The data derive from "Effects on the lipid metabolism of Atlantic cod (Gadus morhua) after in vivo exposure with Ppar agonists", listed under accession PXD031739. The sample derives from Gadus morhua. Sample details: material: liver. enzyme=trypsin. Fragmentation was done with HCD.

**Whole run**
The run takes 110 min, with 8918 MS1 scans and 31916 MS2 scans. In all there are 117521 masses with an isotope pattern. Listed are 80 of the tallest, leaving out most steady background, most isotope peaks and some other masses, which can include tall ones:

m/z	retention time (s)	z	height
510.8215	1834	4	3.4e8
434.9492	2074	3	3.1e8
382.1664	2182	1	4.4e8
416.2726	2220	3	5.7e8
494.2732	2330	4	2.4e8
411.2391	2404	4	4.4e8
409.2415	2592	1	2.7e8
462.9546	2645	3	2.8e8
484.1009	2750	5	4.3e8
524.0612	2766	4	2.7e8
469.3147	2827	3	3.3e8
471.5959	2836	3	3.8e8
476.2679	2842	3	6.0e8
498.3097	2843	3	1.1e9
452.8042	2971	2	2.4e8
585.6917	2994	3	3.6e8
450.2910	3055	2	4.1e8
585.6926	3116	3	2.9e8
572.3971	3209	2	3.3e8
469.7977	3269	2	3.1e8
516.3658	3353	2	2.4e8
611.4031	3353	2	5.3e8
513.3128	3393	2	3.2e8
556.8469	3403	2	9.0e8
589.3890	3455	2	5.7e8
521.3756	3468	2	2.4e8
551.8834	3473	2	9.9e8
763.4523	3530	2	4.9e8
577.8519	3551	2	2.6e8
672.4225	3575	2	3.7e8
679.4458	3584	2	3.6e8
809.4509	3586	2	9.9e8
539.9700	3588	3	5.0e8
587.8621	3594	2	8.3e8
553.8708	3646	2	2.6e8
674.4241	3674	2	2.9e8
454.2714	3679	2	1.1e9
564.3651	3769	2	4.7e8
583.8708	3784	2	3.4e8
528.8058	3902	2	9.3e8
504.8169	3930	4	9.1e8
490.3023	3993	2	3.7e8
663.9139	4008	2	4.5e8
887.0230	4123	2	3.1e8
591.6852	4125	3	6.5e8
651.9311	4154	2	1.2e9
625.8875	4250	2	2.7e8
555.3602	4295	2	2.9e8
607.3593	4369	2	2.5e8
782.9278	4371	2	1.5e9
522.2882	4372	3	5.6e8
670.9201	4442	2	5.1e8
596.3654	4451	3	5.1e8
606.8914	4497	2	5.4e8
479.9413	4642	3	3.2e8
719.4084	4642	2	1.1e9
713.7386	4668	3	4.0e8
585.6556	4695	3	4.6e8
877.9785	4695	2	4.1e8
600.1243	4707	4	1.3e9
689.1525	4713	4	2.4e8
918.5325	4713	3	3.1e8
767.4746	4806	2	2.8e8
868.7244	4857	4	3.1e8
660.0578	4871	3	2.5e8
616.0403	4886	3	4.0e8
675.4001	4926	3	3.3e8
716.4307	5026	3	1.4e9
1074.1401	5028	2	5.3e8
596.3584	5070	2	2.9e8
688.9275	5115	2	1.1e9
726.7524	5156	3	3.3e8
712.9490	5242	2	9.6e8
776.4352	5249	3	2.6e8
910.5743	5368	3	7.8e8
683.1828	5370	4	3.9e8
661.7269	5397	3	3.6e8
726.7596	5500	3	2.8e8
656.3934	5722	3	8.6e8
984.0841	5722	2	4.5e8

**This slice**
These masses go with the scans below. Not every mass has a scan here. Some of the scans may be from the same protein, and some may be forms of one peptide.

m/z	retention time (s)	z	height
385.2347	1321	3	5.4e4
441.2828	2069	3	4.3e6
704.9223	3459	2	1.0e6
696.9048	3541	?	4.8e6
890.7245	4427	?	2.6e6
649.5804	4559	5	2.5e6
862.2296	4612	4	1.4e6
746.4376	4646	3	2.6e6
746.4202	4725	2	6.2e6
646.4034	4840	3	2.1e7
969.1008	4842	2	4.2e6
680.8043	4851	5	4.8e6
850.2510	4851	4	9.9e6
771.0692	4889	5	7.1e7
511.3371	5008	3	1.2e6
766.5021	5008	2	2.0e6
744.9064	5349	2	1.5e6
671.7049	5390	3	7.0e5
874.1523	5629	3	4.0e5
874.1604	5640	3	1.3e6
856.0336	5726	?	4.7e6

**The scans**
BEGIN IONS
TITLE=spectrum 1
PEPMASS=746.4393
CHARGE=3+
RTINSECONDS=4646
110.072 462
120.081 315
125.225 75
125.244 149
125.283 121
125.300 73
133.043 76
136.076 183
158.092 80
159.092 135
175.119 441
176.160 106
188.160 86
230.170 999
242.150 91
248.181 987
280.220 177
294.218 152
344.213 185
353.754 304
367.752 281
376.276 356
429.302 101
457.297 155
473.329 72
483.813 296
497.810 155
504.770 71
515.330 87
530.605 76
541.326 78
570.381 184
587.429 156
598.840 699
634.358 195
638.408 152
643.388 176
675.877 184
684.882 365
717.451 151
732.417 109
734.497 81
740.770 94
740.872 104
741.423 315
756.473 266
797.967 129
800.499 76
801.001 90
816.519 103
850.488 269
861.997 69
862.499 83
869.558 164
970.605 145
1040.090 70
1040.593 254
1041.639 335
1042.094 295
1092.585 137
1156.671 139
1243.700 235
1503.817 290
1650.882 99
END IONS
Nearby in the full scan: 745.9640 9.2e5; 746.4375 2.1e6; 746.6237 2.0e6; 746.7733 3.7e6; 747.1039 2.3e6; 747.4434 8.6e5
First choice: [TMT6plex]-K[TMT6plex]FPYSDATLLQQLVR
Match confidence: 0.99
Peak identities: 175.119 (y1), 515.330 (y4), 643.388 (y5), 756.473 (y6), 869.558 (y7), 970.605 (y8), 1041.639 (y9), 1156.671 (y10), 1243.700 (y11), 1503.817 (y13), 1650.882 (y14), 587.429 (b1), 294.218 (b1++), 734.497 (b2), 367.752 (b2++), 497.810 (b4++), 541.326 (b5++), 598.840 (b6++), 634.358 (b7++), 684.882 (b8++), 741.423 (b9++), 797.967 (b10++), 861.997 (b11++), 158.092 (y1-NH3), 675.877 (b8-H2O++), 732.417 (b9-H2O++), 740.770 (p-NH3+++), 242.150 (internal LQ), 120.081 (imm. F), 136.076 (imm. Y), 230.170 (whole tag), 862.499 (b11++ isotope)

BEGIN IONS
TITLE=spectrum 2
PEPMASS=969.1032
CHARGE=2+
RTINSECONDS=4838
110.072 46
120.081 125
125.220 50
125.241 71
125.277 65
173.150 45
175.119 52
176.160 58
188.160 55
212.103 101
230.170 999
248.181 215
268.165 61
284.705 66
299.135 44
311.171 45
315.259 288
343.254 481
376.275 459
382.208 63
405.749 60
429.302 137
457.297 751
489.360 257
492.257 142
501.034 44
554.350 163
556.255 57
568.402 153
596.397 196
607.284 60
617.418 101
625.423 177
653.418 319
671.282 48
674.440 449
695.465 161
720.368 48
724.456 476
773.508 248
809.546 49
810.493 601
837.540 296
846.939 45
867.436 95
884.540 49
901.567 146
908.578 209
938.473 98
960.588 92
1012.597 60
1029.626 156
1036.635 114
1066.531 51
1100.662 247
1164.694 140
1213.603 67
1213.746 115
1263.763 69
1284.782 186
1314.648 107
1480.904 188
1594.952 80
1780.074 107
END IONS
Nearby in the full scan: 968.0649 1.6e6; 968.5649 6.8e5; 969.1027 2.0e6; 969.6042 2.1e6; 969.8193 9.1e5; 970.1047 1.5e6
First choice: [TMT6plex]-LNPVALAQQVGQLK[TMT6plex]
Match confidence: 0.99
Peak identities: 376.275 (y1), 489.360 (y2), 617.418 (y3), 674.440 (y4), 773.508 (y5), 901.567 (y6), 1029.626 (y7), 1100.662 (y8), 1213.746 (y9), 1284.782 (y10), 1480.904 (y12), 1594.952 (y13), 343.254 (b1), 457.297 (b2), 554.350 (b3), 653.418 (b4), 724.456 (b5), 837.540 (b6), 908.578 (b7), 1036.635 (b8), 1164.694 (b9), 1263.763 (b10), 884.540 (y6-NH3), 1012.597 (y7-NH3), 315.259 (a1), 429.302 (a2), 625.423 (a4), 809.546 (a6), 960.588 (p-NH3++), 212.103 (internal NP), 268.165 (internal PVA), 311.171 (internal NPV), 382.208 (internal NPVA), 230.170 (whole tag)

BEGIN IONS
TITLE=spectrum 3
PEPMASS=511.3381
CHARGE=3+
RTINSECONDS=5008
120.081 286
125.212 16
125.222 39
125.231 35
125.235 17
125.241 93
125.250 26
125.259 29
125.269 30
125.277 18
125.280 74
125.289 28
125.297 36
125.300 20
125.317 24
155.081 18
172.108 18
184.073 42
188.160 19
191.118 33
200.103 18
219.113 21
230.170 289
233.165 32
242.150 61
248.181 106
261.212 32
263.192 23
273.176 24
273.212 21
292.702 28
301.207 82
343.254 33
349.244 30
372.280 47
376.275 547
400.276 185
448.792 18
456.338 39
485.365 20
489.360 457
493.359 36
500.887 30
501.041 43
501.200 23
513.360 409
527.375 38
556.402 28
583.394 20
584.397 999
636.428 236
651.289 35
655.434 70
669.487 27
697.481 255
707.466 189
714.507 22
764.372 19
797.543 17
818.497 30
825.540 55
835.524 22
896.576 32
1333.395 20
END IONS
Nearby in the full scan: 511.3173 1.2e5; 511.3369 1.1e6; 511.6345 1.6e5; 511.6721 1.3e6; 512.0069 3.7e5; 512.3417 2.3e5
First choice: [TMT6plex]-AVLALQAFLK[TMT6plex]
Match confidence: 0.99
Peak identities: 376.275 (y1), 489.360 (y2), 636.428 (y3), 707.466 (y4), 835.524 (y5), 301.207 (b1), 400.276 (b2), 513.360 (b3), 584.397 (b4), 697.481 (b5), 825.540 (b6), 896.576 (b7), 818.497 (y5-NH3), 273.212 (a1), 372.280 (a2), 485.365 (a3), 556.402 (a4), 669.487 (a5), 797.543 (a6), 172.108 (internal QA-CO), 191.118 (internal AF-CO), 200.103 (internal QA), 219.113 (internal AF), 242.150 (internal LQ), 120.081 (imm. F), 230.170 (whole tag)

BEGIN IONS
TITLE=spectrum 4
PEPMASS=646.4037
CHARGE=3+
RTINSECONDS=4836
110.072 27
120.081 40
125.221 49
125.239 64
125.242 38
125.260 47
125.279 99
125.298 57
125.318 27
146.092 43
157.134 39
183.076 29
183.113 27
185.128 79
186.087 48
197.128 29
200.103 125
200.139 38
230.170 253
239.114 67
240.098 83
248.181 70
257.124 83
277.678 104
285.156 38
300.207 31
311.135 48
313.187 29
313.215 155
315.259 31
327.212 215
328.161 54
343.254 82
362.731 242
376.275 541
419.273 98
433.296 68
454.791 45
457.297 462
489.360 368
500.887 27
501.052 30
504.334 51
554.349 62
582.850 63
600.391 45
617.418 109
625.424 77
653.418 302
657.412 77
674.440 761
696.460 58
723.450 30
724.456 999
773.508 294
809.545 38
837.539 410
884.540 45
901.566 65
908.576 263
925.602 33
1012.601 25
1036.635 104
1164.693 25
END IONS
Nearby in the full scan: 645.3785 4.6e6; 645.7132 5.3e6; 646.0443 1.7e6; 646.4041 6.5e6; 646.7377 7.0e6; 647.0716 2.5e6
Same neutral mass as scan 2, in a different charge state and at about the same time. The peaks in common include that scan's b8, b9, y1, y2, y3, y4, y5 and y6.
First choice: [TMT6plex]-LNPVALAQQVGQLK[TMT6plex]
Match confidence: 0.99
Peak identities: 376.275 (y1), 489.360 (y2), 617.418 (y3), 674.440 (y4), 773.508 (y5), 901.566 (y6), 343.254 (b1), 457.297 (b2), 554.349 (b3), 653.418 (b4), 724.456 (b5), 837.539 (b6), 908.576 (b7), 1036.635 (b8), 1164.693 (b9), 600.391 (y3-NH3), 657.412 (y4-NH3), 884.540 (y6-NH3), 1012.601 (y7-NH3), 315.259 (a1), 625.424 (a4), 696.460 (a5), 809.545 (a6), 157.134 (internal AL-CO), 185.128 (internal AL), 186.087 (internal GQ), 197.128 (internal PV), 200.103 (internal AQ), 257.124 (internal QQ), 285.156 (internal QVG), 313.187 (internal LAQ), 328.161 (internal AQQ), 230.170 (whole tag)

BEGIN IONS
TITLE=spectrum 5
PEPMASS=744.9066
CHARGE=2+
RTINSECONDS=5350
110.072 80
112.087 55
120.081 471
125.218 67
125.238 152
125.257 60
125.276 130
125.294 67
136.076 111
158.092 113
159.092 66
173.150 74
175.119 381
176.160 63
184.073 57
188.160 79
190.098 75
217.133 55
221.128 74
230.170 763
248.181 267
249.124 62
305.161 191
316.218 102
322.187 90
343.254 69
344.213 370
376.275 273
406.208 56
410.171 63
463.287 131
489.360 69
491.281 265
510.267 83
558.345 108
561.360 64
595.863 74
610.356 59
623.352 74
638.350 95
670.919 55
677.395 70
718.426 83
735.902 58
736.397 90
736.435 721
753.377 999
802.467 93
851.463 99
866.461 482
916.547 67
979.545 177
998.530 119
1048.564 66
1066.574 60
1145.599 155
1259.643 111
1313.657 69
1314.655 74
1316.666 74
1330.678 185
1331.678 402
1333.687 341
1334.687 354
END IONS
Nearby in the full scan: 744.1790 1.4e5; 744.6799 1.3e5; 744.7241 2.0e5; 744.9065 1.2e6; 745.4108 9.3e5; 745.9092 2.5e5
First choice: [TMT6plex]-NFFDLLSTFR
Match confidence: 0.99
Peak identities: 175.119 (y1), 322.187 (y2), 510.267 (y4), 623.352 (y5), 736.435 (y6), 851.463 (y7), 998.530 (y8), 1145.599 (y9), 344.213 (b1), 491.281 (b2), 638.350 (b3), 753.377 (b4), 866.461 (b5), 979.545 (b6), 1066.574 (b7), 158.092 (y1-NH3), 305.161 (y2-NH3), 406.208 (y3-NH3), 718.426 (y6-H2O), 1048.564 (b7-H2O), 316.218 (a1), 463.287 (a2), 610.356 (a3), 735.902 (p-H2O++), 736.397 (p-NH3++), 221.128 (internal TF-CO), 249.124 (internal TF), 410.171 (internal FFD), 112.087 (imm. R-NH3), 120.081 (imm. F), 230.170 (whole tag)

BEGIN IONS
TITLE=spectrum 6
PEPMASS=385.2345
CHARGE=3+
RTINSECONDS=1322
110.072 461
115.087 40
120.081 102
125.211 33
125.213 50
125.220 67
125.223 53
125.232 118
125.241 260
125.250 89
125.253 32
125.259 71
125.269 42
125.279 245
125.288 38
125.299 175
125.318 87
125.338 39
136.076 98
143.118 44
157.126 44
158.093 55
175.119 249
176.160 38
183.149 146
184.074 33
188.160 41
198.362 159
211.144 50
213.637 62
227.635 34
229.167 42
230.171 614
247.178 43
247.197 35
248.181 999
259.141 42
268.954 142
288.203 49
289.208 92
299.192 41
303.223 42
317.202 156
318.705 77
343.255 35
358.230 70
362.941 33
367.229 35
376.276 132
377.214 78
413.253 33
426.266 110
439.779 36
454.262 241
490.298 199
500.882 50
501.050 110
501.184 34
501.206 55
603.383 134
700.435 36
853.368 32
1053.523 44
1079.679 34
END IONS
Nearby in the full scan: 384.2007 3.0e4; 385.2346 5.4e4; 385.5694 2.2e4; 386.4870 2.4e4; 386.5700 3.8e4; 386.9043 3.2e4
First choice: [TMT6plex]-SHPLITTR
Match confidence: 0.90
Peak identities: 175.119 (y1), 377.214 (y3), 490.298 (y4), 603.383 (y5), 700.435 (y6), 317.202 (b1), 454.262 (b2), 227.635 (b2++), 158.093 (y1-NH3), 259.141 (y2-NH3), 289.208 (a1), 426.266 (a2), 110.072 (imm. H), 230.171 (whole tag)

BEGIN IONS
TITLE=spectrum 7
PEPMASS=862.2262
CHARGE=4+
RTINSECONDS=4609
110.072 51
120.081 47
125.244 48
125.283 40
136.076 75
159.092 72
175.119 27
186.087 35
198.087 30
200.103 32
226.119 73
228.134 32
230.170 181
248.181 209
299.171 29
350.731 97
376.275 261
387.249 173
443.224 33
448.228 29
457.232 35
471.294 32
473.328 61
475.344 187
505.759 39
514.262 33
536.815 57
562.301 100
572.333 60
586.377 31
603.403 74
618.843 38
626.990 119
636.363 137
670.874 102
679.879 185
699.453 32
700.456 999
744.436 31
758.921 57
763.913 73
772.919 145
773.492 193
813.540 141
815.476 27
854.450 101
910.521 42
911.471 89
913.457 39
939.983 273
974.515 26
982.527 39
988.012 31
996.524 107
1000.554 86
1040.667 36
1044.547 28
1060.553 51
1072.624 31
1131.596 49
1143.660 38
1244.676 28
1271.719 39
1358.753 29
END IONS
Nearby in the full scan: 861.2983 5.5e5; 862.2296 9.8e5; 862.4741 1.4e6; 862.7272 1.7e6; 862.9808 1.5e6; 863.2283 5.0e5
First choice: [TMT6plex]-AK[TMT6plex]DPAMAQSWYNGIQAGSANLLPQVK[TMT6plex]
Match confidence: 0.99
Peak identities: 376.275 (y1), 475.344 (y2), 603.403 (y3), 700.456 (y4), 350.731 (y4++), 813.540 (y5), 1040.667 (y7), 773.492 (b3), 387.249 (b3++), 471.294 (b5++), 1072.624 (b6), 536.815 (b6++), 1143.660 (b7), 572.333 (b7++), 1271.719 (b8), 636.363 (b8++), 1358.753 (b9), 679.879 (b9++), 772.919 (b10++), 854.450 (b11++), 911.471 (b12++), 939.983 (b13++), 996.524 (b14++), 1060.553 (b15++), 586.377 (y3-NH3), 670.874 (b9-H2O++), 763.913 (b10-H2O++), 988.012 (b14-NH3++), 186.087 (internal AN), 200.103 (internal AQ), 226.119 (internal PQ), 228.134 (internal NL), 299.171 (internal GIQ), 136.076 (imm. Y), 159.092 (imm. W), 230.170 (whole tag)

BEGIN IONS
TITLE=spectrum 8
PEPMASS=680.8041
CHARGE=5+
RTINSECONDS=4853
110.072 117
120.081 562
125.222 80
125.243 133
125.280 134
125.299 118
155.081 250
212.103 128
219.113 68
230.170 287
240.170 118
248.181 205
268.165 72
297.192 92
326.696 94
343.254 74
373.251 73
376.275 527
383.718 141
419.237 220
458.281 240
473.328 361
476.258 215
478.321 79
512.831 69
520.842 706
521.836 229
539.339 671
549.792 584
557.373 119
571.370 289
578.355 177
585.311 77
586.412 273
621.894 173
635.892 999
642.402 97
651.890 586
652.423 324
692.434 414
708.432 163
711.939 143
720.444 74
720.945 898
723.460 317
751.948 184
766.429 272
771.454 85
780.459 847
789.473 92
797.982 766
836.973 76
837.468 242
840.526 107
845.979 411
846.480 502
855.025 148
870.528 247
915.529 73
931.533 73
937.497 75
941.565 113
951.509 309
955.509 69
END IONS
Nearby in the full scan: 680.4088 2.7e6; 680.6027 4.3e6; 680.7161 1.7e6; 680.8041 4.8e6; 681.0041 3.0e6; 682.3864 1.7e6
First choice: [TMT6plex]-TGK[TMT6plex]PLSVELGPGIMGSIFDGIQRPLK[TMT6plex] at M+2
Match confidence: 0.99
Peak identities: 376.275 (y1), 586.412 (y3), 520.842 (y7++), 578.355 (y8++), 651.890 (y9++), 708.432 (y10++), 751.948 (y11++), 780.459 (y12++), 845.979 (y13++), 373.251 (b3++), 478.321 (b5++), 521.836 (b6++), 571.370 (b7++), 635.892 (b8++), 692.434 (b9++), 720.945 (b10++), 797.982 (b12++), 771.454 (y12-H2O++), 836.973 (y13-H2O++), 837.468 (y13-NH3++), 512.831 (b6-H2O++), 711.939 (b10-H2O++), 789.473 (b12-NH3++), 155.081 (internal GP), 212.103 (internal GPG), 268.165 (internal LGP), 120.081 (imm. F), 230.170 (whole tag), 846.480 (y13++ isotope)

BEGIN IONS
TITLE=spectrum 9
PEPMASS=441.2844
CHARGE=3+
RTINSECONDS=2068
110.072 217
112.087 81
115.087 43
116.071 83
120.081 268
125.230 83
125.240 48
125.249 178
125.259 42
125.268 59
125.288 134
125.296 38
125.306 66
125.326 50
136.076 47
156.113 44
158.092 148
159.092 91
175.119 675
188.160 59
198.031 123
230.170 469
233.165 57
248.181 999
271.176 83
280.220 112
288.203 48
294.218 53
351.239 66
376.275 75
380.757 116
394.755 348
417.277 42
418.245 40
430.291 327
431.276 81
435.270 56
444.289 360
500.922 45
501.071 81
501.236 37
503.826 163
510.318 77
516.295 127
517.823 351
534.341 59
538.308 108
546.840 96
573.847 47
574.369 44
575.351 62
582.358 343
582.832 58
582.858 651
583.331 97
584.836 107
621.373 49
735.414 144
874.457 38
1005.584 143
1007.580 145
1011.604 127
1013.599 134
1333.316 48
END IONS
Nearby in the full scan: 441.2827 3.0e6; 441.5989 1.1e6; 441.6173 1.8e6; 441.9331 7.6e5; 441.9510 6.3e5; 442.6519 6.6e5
First choice: [TMT6plex]-K[TMT6plex]NSVFLR
Match confidence: 0.99
Peak identities: 175.119 (y1), 288.203 (y2), 435.270 (y3), 534.341 (y4), 621.373 (y5), 735.414 (y6), 294.218 (b1++), 351.239 (b2++), 394.755 (b3++), 444.289 (b4++), 517.823 (b5++), 574.369 (b6++), 158.092 (y1-NH3), 271.176 (y2-NH3), 418.245 (y3-NH3), 112.087 (imm. R-NH3), 120.081 (imm. F), 230.170 (whole tag)

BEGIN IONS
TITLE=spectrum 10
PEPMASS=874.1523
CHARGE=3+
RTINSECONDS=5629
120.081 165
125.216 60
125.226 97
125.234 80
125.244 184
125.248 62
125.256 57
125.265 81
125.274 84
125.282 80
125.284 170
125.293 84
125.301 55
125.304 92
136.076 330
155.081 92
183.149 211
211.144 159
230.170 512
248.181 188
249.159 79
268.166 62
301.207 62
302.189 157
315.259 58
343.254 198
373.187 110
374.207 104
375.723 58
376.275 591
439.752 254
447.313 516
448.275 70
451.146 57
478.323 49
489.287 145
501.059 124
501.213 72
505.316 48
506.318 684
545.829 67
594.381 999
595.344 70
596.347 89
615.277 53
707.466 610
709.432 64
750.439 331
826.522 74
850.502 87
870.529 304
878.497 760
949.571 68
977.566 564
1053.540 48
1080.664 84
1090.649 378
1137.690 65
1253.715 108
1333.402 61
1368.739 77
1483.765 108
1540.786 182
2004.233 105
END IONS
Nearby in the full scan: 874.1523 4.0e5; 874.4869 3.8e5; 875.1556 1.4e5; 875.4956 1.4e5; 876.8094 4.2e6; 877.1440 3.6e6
First choice: [TMT6plex]-LYPFQVIYDDGPLYIFAK[TMT6plex]
Match confidence: 0.99
Peak identities: 376.275 (y1), 447.313 (y2), 594.381 (y3), 707.466 (y4), 870.529 (y5), 1080.664 (y7), 1137.690 (y8), 343.254 (b1), 506.318 (b2), 750.439 (b4), 878.497 (b5), 977.566 (b6), 1090.649 (b7), 1253.715 (b8), 1368.739 (b9), 1483.765 (b10), 1540.786 (b11), 315.259 (a1), 478.323 (a2), 850.502 (a5), 949.571 (a6), 155.081 (internal GP), 183.149 (internal PL-CO), 211.144 (internal PL), 268.166 (internal GPL), 373.187 (internal PFQ), 374.207 (internal PLY), 451.146 (internal YDDG), 120.081 (imm. F), 136.076 (imm. Y), 230.170 (whole tag)

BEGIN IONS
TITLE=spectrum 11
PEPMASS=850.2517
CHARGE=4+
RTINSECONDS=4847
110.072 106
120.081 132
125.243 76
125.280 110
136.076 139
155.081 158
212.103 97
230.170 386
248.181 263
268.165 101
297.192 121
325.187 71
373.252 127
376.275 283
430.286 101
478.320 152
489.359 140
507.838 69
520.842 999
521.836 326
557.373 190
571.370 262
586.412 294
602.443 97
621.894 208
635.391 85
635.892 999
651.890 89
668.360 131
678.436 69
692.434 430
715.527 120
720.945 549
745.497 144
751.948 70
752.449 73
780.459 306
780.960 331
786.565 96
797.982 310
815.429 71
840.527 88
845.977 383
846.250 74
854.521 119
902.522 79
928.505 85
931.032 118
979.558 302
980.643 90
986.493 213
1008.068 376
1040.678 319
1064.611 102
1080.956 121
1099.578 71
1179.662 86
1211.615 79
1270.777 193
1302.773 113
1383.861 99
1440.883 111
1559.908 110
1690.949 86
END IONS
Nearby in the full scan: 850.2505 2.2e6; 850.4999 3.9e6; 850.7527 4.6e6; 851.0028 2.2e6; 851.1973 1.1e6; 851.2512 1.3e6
First choice: [TMT6plex]-TGK[TMT6plex]PLSVELGPGIMGSIFDGIQRPLK[TMT6plex]
Match confidence: 0.99
Peak identities: 376.275 (y1), 489.359 (y2), 586.412 (y3), 1040.678 (y7), 520.842 (y7++), 1302.773 (y9), 651.890 (y9++), 751.948 (y11++), 1559.908 (y12), 780.459 (y12++), 1690.949 (y13), 845.977 (y13++), 902.522 (y14++), 931.032 (y15++), 979.558 (y16++), 1008.068 (y17++), 1064.611 (y18++), 745.497 (b3), 373.252 (b3++), 478.320 (b5++), 521.836 (b6++), 571.370 (b7++), 1270.777 (b8), 635.892 (b8++), 1383.861 (b9), 692.434 (b9++), 1440.883 (b10), 720.945 (b10++), 797.982 (b12++), 854.521 (b13++), 1179.662 (b19++), 155.081 (internal GP), 212.103 (internal GPG), 268.165 (internal LGP), 325.187 (internal LGPG), 120.081 (imm. F), 230.170 (whole tag), 752.449 (y11++ isotope), 780.960 (y12++ isotope)

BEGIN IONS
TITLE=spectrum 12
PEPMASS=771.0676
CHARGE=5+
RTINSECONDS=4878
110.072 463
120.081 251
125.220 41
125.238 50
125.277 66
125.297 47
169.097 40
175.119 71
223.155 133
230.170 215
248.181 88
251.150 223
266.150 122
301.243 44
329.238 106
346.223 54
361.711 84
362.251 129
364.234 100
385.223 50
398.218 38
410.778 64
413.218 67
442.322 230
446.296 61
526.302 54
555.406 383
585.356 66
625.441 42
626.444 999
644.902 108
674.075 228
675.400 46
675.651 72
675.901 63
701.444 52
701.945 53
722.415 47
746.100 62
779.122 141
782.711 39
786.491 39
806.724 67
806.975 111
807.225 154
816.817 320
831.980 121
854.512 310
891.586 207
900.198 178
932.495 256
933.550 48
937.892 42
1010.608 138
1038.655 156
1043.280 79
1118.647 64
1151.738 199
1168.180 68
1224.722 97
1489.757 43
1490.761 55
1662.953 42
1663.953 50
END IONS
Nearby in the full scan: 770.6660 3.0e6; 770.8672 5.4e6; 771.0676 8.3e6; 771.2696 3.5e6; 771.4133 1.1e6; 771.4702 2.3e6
First choice: [TMT6plex]-VLIAPPAFLHLIVTDK[TMT6plex]PLYK[TMT6plex]PGQTVQFR at M+2
Match confidence: 0.99
Peak identities: 175.119 (y1), 932.495 (y8), 1662.953 (y12), 831.980 (y12++), 1010.608 (y13++), 674.075 (y13+++), 1118.647 (y15++), 746.100 (y15+++), 1168.180 (y16++), 779.122 (y16+++), 1224.722 (y17++), 816.817 (y17+++), 854.512 (y18+++), 900.198 (y19+++), 937.892 (y20+++), 329.238 (b1), 442.322 (b2), 555.406 (b3), 626.444 (b4), 891.586 (b7), 1038.655 (b8), 1151.738 (b9), 644.902 (b10++), 701.444 (b11++), 301.243 (a1), 169.097 (internal AP), 223.155 (internal LH-CO), 251.150 (internal LH), 266.150 (internal APP), 364.234 (internal LHL), 398.218 (internal FLH), 413.218 (internal PPAF), 526.302 (internal PPAFL), 675.400 (internal YK[TMT6plex]PG), 110.072 (imm. H), 120.081 (imm. F), 230.170 (whole tag), 701.945 (b11++ isotope), 1663.953 (y12 isotope)

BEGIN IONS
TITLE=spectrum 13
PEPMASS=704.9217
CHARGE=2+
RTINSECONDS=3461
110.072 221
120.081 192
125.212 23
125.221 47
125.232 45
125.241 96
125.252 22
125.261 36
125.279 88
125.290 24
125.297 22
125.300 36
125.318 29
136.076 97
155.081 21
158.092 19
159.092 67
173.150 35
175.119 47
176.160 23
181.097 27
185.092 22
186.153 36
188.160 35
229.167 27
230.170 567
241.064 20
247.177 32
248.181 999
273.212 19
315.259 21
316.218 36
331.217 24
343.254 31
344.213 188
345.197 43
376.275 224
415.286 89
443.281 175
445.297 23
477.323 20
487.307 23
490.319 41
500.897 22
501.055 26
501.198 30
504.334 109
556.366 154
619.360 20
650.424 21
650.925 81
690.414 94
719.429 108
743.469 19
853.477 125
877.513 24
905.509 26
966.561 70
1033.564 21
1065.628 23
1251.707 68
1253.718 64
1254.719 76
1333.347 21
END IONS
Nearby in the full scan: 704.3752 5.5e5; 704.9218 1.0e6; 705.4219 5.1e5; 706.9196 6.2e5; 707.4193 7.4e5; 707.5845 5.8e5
First choice: [TMT6plex]-NVIYWQK[TMT6plex]
Match confidence: 0.99
Peak identities: 376.275 (y1), 504.334 (y2), 690.414 (y3), 853.477 (y4), 966.561 (y5), 1065.628 (y6), 344.213 (b1), 443.281 (b2), 556.366 (b3), 719.429 (b4), 905.509 (b5), 1033.564 (b6), 487.307 (y2-NH3), 316.218 (a1), 415.286 (a2), 877.513 (a5), 136.076 (imm. Y), 159.092 (imm. W), 230.170 (whole tag)

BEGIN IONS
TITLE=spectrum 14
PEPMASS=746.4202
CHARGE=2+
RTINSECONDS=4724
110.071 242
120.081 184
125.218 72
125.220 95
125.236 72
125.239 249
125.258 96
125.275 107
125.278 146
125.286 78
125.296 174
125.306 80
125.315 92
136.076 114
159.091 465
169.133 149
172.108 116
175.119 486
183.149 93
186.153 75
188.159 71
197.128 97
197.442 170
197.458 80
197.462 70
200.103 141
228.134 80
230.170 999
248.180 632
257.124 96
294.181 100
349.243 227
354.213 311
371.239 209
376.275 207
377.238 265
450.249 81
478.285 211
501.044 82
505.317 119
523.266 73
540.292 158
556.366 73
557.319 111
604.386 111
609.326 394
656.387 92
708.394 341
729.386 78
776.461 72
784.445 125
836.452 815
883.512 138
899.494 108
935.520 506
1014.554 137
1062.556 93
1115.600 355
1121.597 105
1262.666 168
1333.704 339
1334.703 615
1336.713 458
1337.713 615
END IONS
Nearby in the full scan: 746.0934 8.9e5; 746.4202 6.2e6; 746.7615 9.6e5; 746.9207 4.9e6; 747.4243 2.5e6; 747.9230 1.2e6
First choice: [TMT6plex]-FTMVQVWPVR
Match confidence: 0.99
Peak identities: 175.119 (y1), 371.239 (y3), 557.319 (y4), 656.387 (y5), 784.445 (y6), 883.512 (y7), 1014.554 (y8), 1115.600 (y9), 377.238 (b1), 478.285 (b2), 609.326 (b3), 708.394 (b4), 836.452 (b5), 935.520 (b6), 1121.597 (b7), 354.213 (y3-NH3), 540.292 (y4-NH3), 349.243 (a1), 169.133 (internal PV-CO), 197.128 (internal PV), 228.134 (internal VQ), 120.081 (imm. F), 159.091 (imm. W), 230.170 (whole tag)

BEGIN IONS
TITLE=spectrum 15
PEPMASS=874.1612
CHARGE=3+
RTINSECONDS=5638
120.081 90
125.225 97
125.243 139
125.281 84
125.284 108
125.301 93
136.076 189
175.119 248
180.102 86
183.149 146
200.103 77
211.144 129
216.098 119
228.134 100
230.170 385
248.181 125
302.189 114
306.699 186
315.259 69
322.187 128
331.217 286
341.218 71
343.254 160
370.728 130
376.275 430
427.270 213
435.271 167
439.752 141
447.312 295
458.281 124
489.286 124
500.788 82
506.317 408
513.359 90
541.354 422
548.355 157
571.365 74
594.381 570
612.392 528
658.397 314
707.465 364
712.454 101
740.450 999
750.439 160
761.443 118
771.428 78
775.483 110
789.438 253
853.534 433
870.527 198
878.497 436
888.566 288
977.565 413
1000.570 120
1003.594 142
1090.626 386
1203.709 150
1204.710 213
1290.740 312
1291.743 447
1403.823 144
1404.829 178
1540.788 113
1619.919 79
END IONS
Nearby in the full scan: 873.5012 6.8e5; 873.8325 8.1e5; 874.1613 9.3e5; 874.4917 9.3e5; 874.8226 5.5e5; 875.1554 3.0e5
The same precursor as scan 10 and at about the same time. Shared peaks include scan 10's b5, b6, b11, y1, y2, y3, y4 and y5.
First choice: [TMT6plex]-LYPFQVIYDDGPLYIFAK[TMT6plex]
Match confidence: 0.90
Peak identities: 376.275 (y1), 447.312 (y2), 594.381 (y3), 707.465 (y4), 870.527 (y5), 343.254 (b1), 506.317 (b2), 750.439 (b4), 878.497 (b5), 977.565 (b6), 1540.788 (b11), 315.259 (a1), 341.218 (internal QVI), 120.081 (imm. F), 136.076 (imm. Y), 230.170 (whole tag)

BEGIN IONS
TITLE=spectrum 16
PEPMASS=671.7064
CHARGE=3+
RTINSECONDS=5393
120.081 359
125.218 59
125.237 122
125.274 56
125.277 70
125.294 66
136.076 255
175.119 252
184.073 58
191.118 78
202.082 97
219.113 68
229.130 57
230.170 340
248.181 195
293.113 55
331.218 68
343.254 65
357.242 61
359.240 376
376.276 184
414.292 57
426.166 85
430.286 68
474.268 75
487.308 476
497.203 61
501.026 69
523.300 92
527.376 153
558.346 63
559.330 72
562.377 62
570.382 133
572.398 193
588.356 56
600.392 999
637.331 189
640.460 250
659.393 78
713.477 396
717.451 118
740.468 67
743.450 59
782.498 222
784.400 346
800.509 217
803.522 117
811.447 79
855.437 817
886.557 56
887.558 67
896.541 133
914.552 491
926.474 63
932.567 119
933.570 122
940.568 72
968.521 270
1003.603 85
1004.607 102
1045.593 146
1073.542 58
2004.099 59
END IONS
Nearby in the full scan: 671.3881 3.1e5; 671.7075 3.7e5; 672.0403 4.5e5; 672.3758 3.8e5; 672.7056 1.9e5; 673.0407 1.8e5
First choice: [TMT6plex]-TVGILSNMIAFYDLAR
Match confidence: 0.99
Peak identities: 175.119 (y1), 359.240 (y3), 474.268 (y4), 637.331 (y5), 784.400 (y6), 855.437 (y7), 968.521 (y8), 331.218 (b1), 430.286 (b2), 487.308 (b3), 600.392 (b4), 713.477 (b5), 800.509 (b6), 914.552 (b7), 1045.593 (b8), 229.130 (y2-NH3), 782.498 (b6-H2O), 896.541 (b7-H2O), 572.398 (a4), 886.557 (a7), 184.073 (internal SN-H2O), 191.118 (internal AF-CO), 202.082 (internal SN), 219.113 (internal AF), 426.166 (internal FYD), 497.203 (internal AFYD), 120.081 (imm. F), 136.076 (imm. Y), 230.170 (whole tag)

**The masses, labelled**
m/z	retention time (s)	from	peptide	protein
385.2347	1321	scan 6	[TMT6plex]-SHPLITTR	SNTA1
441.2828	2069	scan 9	[TMT6plex]-K[TMT6plex]NSVFLR	SNTA1
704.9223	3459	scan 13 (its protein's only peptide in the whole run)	[TMT6plex]-NVIYWQK[TMT6plex]	Fibrinogen C-terminal domain-containing protein (A0A8C5BJV1) (rests on one peptide)
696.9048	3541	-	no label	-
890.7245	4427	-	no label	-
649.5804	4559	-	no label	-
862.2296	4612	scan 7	[TMT6plex]-AK[TMT6plex]DPAMAQSWYNGIQAGSANLLPQVK[TMT6plex]	SNTA1
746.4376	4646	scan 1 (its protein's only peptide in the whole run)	[TMT6plex]-K[TMT6plex]FPYSDATLLQQLVR	ankmy2a (rests on one peptide)
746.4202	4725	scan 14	[TMT6plex]-FTMVQVWPVR	a variant or close relative of H(+)-transporting two-sector ATPase (A0A8C5CU97)
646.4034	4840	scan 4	[TMT6plex]-LNPVALAQQVGQLK[TMT6plex]	DCTN2
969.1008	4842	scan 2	[TMT6plex]-LNPVALAQQVGQLK[TMT6plex]	DCTN2
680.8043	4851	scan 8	[TMT6plex]-TGK[TMT6plex]PLSVELGPGIMGSIFDGIQRPLK[TMT6plex] at M+2	H(+)-transporting two-sector ATPase (A0A8C5CU97)
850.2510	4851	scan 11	[TMT6plex]-TGK[TMT6plex]PLSVELGPGIMGSIFDGIQRPLK[TMT6plex]	H(+)-transporting two-sector ATPase (A0A8C5CU97)
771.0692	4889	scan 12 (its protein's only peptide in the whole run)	[TMT6plex]-VLIAPPAFLHLIVTDK[TMT6plex]PLYK[TMT6plex]PGQTVQFR at M+2	Alpha-2-macroglobulin-like protein 1 (A0A8C5B239) (rests on one peptide)
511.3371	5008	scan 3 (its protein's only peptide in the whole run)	[TMT6plex]-AVLALQAFLK[TMT6plex]	rsl1d1 (rests on one peptide)
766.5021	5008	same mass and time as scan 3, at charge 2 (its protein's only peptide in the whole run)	[TMT6plex]-AVLALQAFLK[TMT6plex]	rsl1d1 (rests on one peptide)
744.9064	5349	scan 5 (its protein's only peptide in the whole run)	[TMT6plex]-NFFDLLSTFR	VPS35 endosomal protein-sorting factor-like (A0A8C5FN88) (rests on one peptide)
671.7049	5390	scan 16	[TMT6plex]-TVGILSNMIAFYDLAR	H(+)-transporting two-sector ATPase (A0A8C5CU97)
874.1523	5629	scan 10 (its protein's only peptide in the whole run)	[TMT6plex]-LYPFQVIYDDGPLYIFAK[TMT6plex]	btk (rests on one peptide)
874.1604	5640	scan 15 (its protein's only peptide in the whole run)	[TMT6plex]-LYPFQVIYDDGPLYIFAK[TMT6plex]	btk (rests on one peptide)
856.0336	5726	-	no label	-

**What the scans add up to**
- Scans 6, 7 and 9: 3 peptides of Syntrophin alpha 1 (SNTA1, A0A8C4YXU1). These scans cover residues 232-264 and 322-329 of its 487 residues.
- Scans 8, 11, 14 and 16: 3 peptides of H(+)-transporting two-sector ATPase (LOC115547679, A0A8C5CU97) or of its close relatives.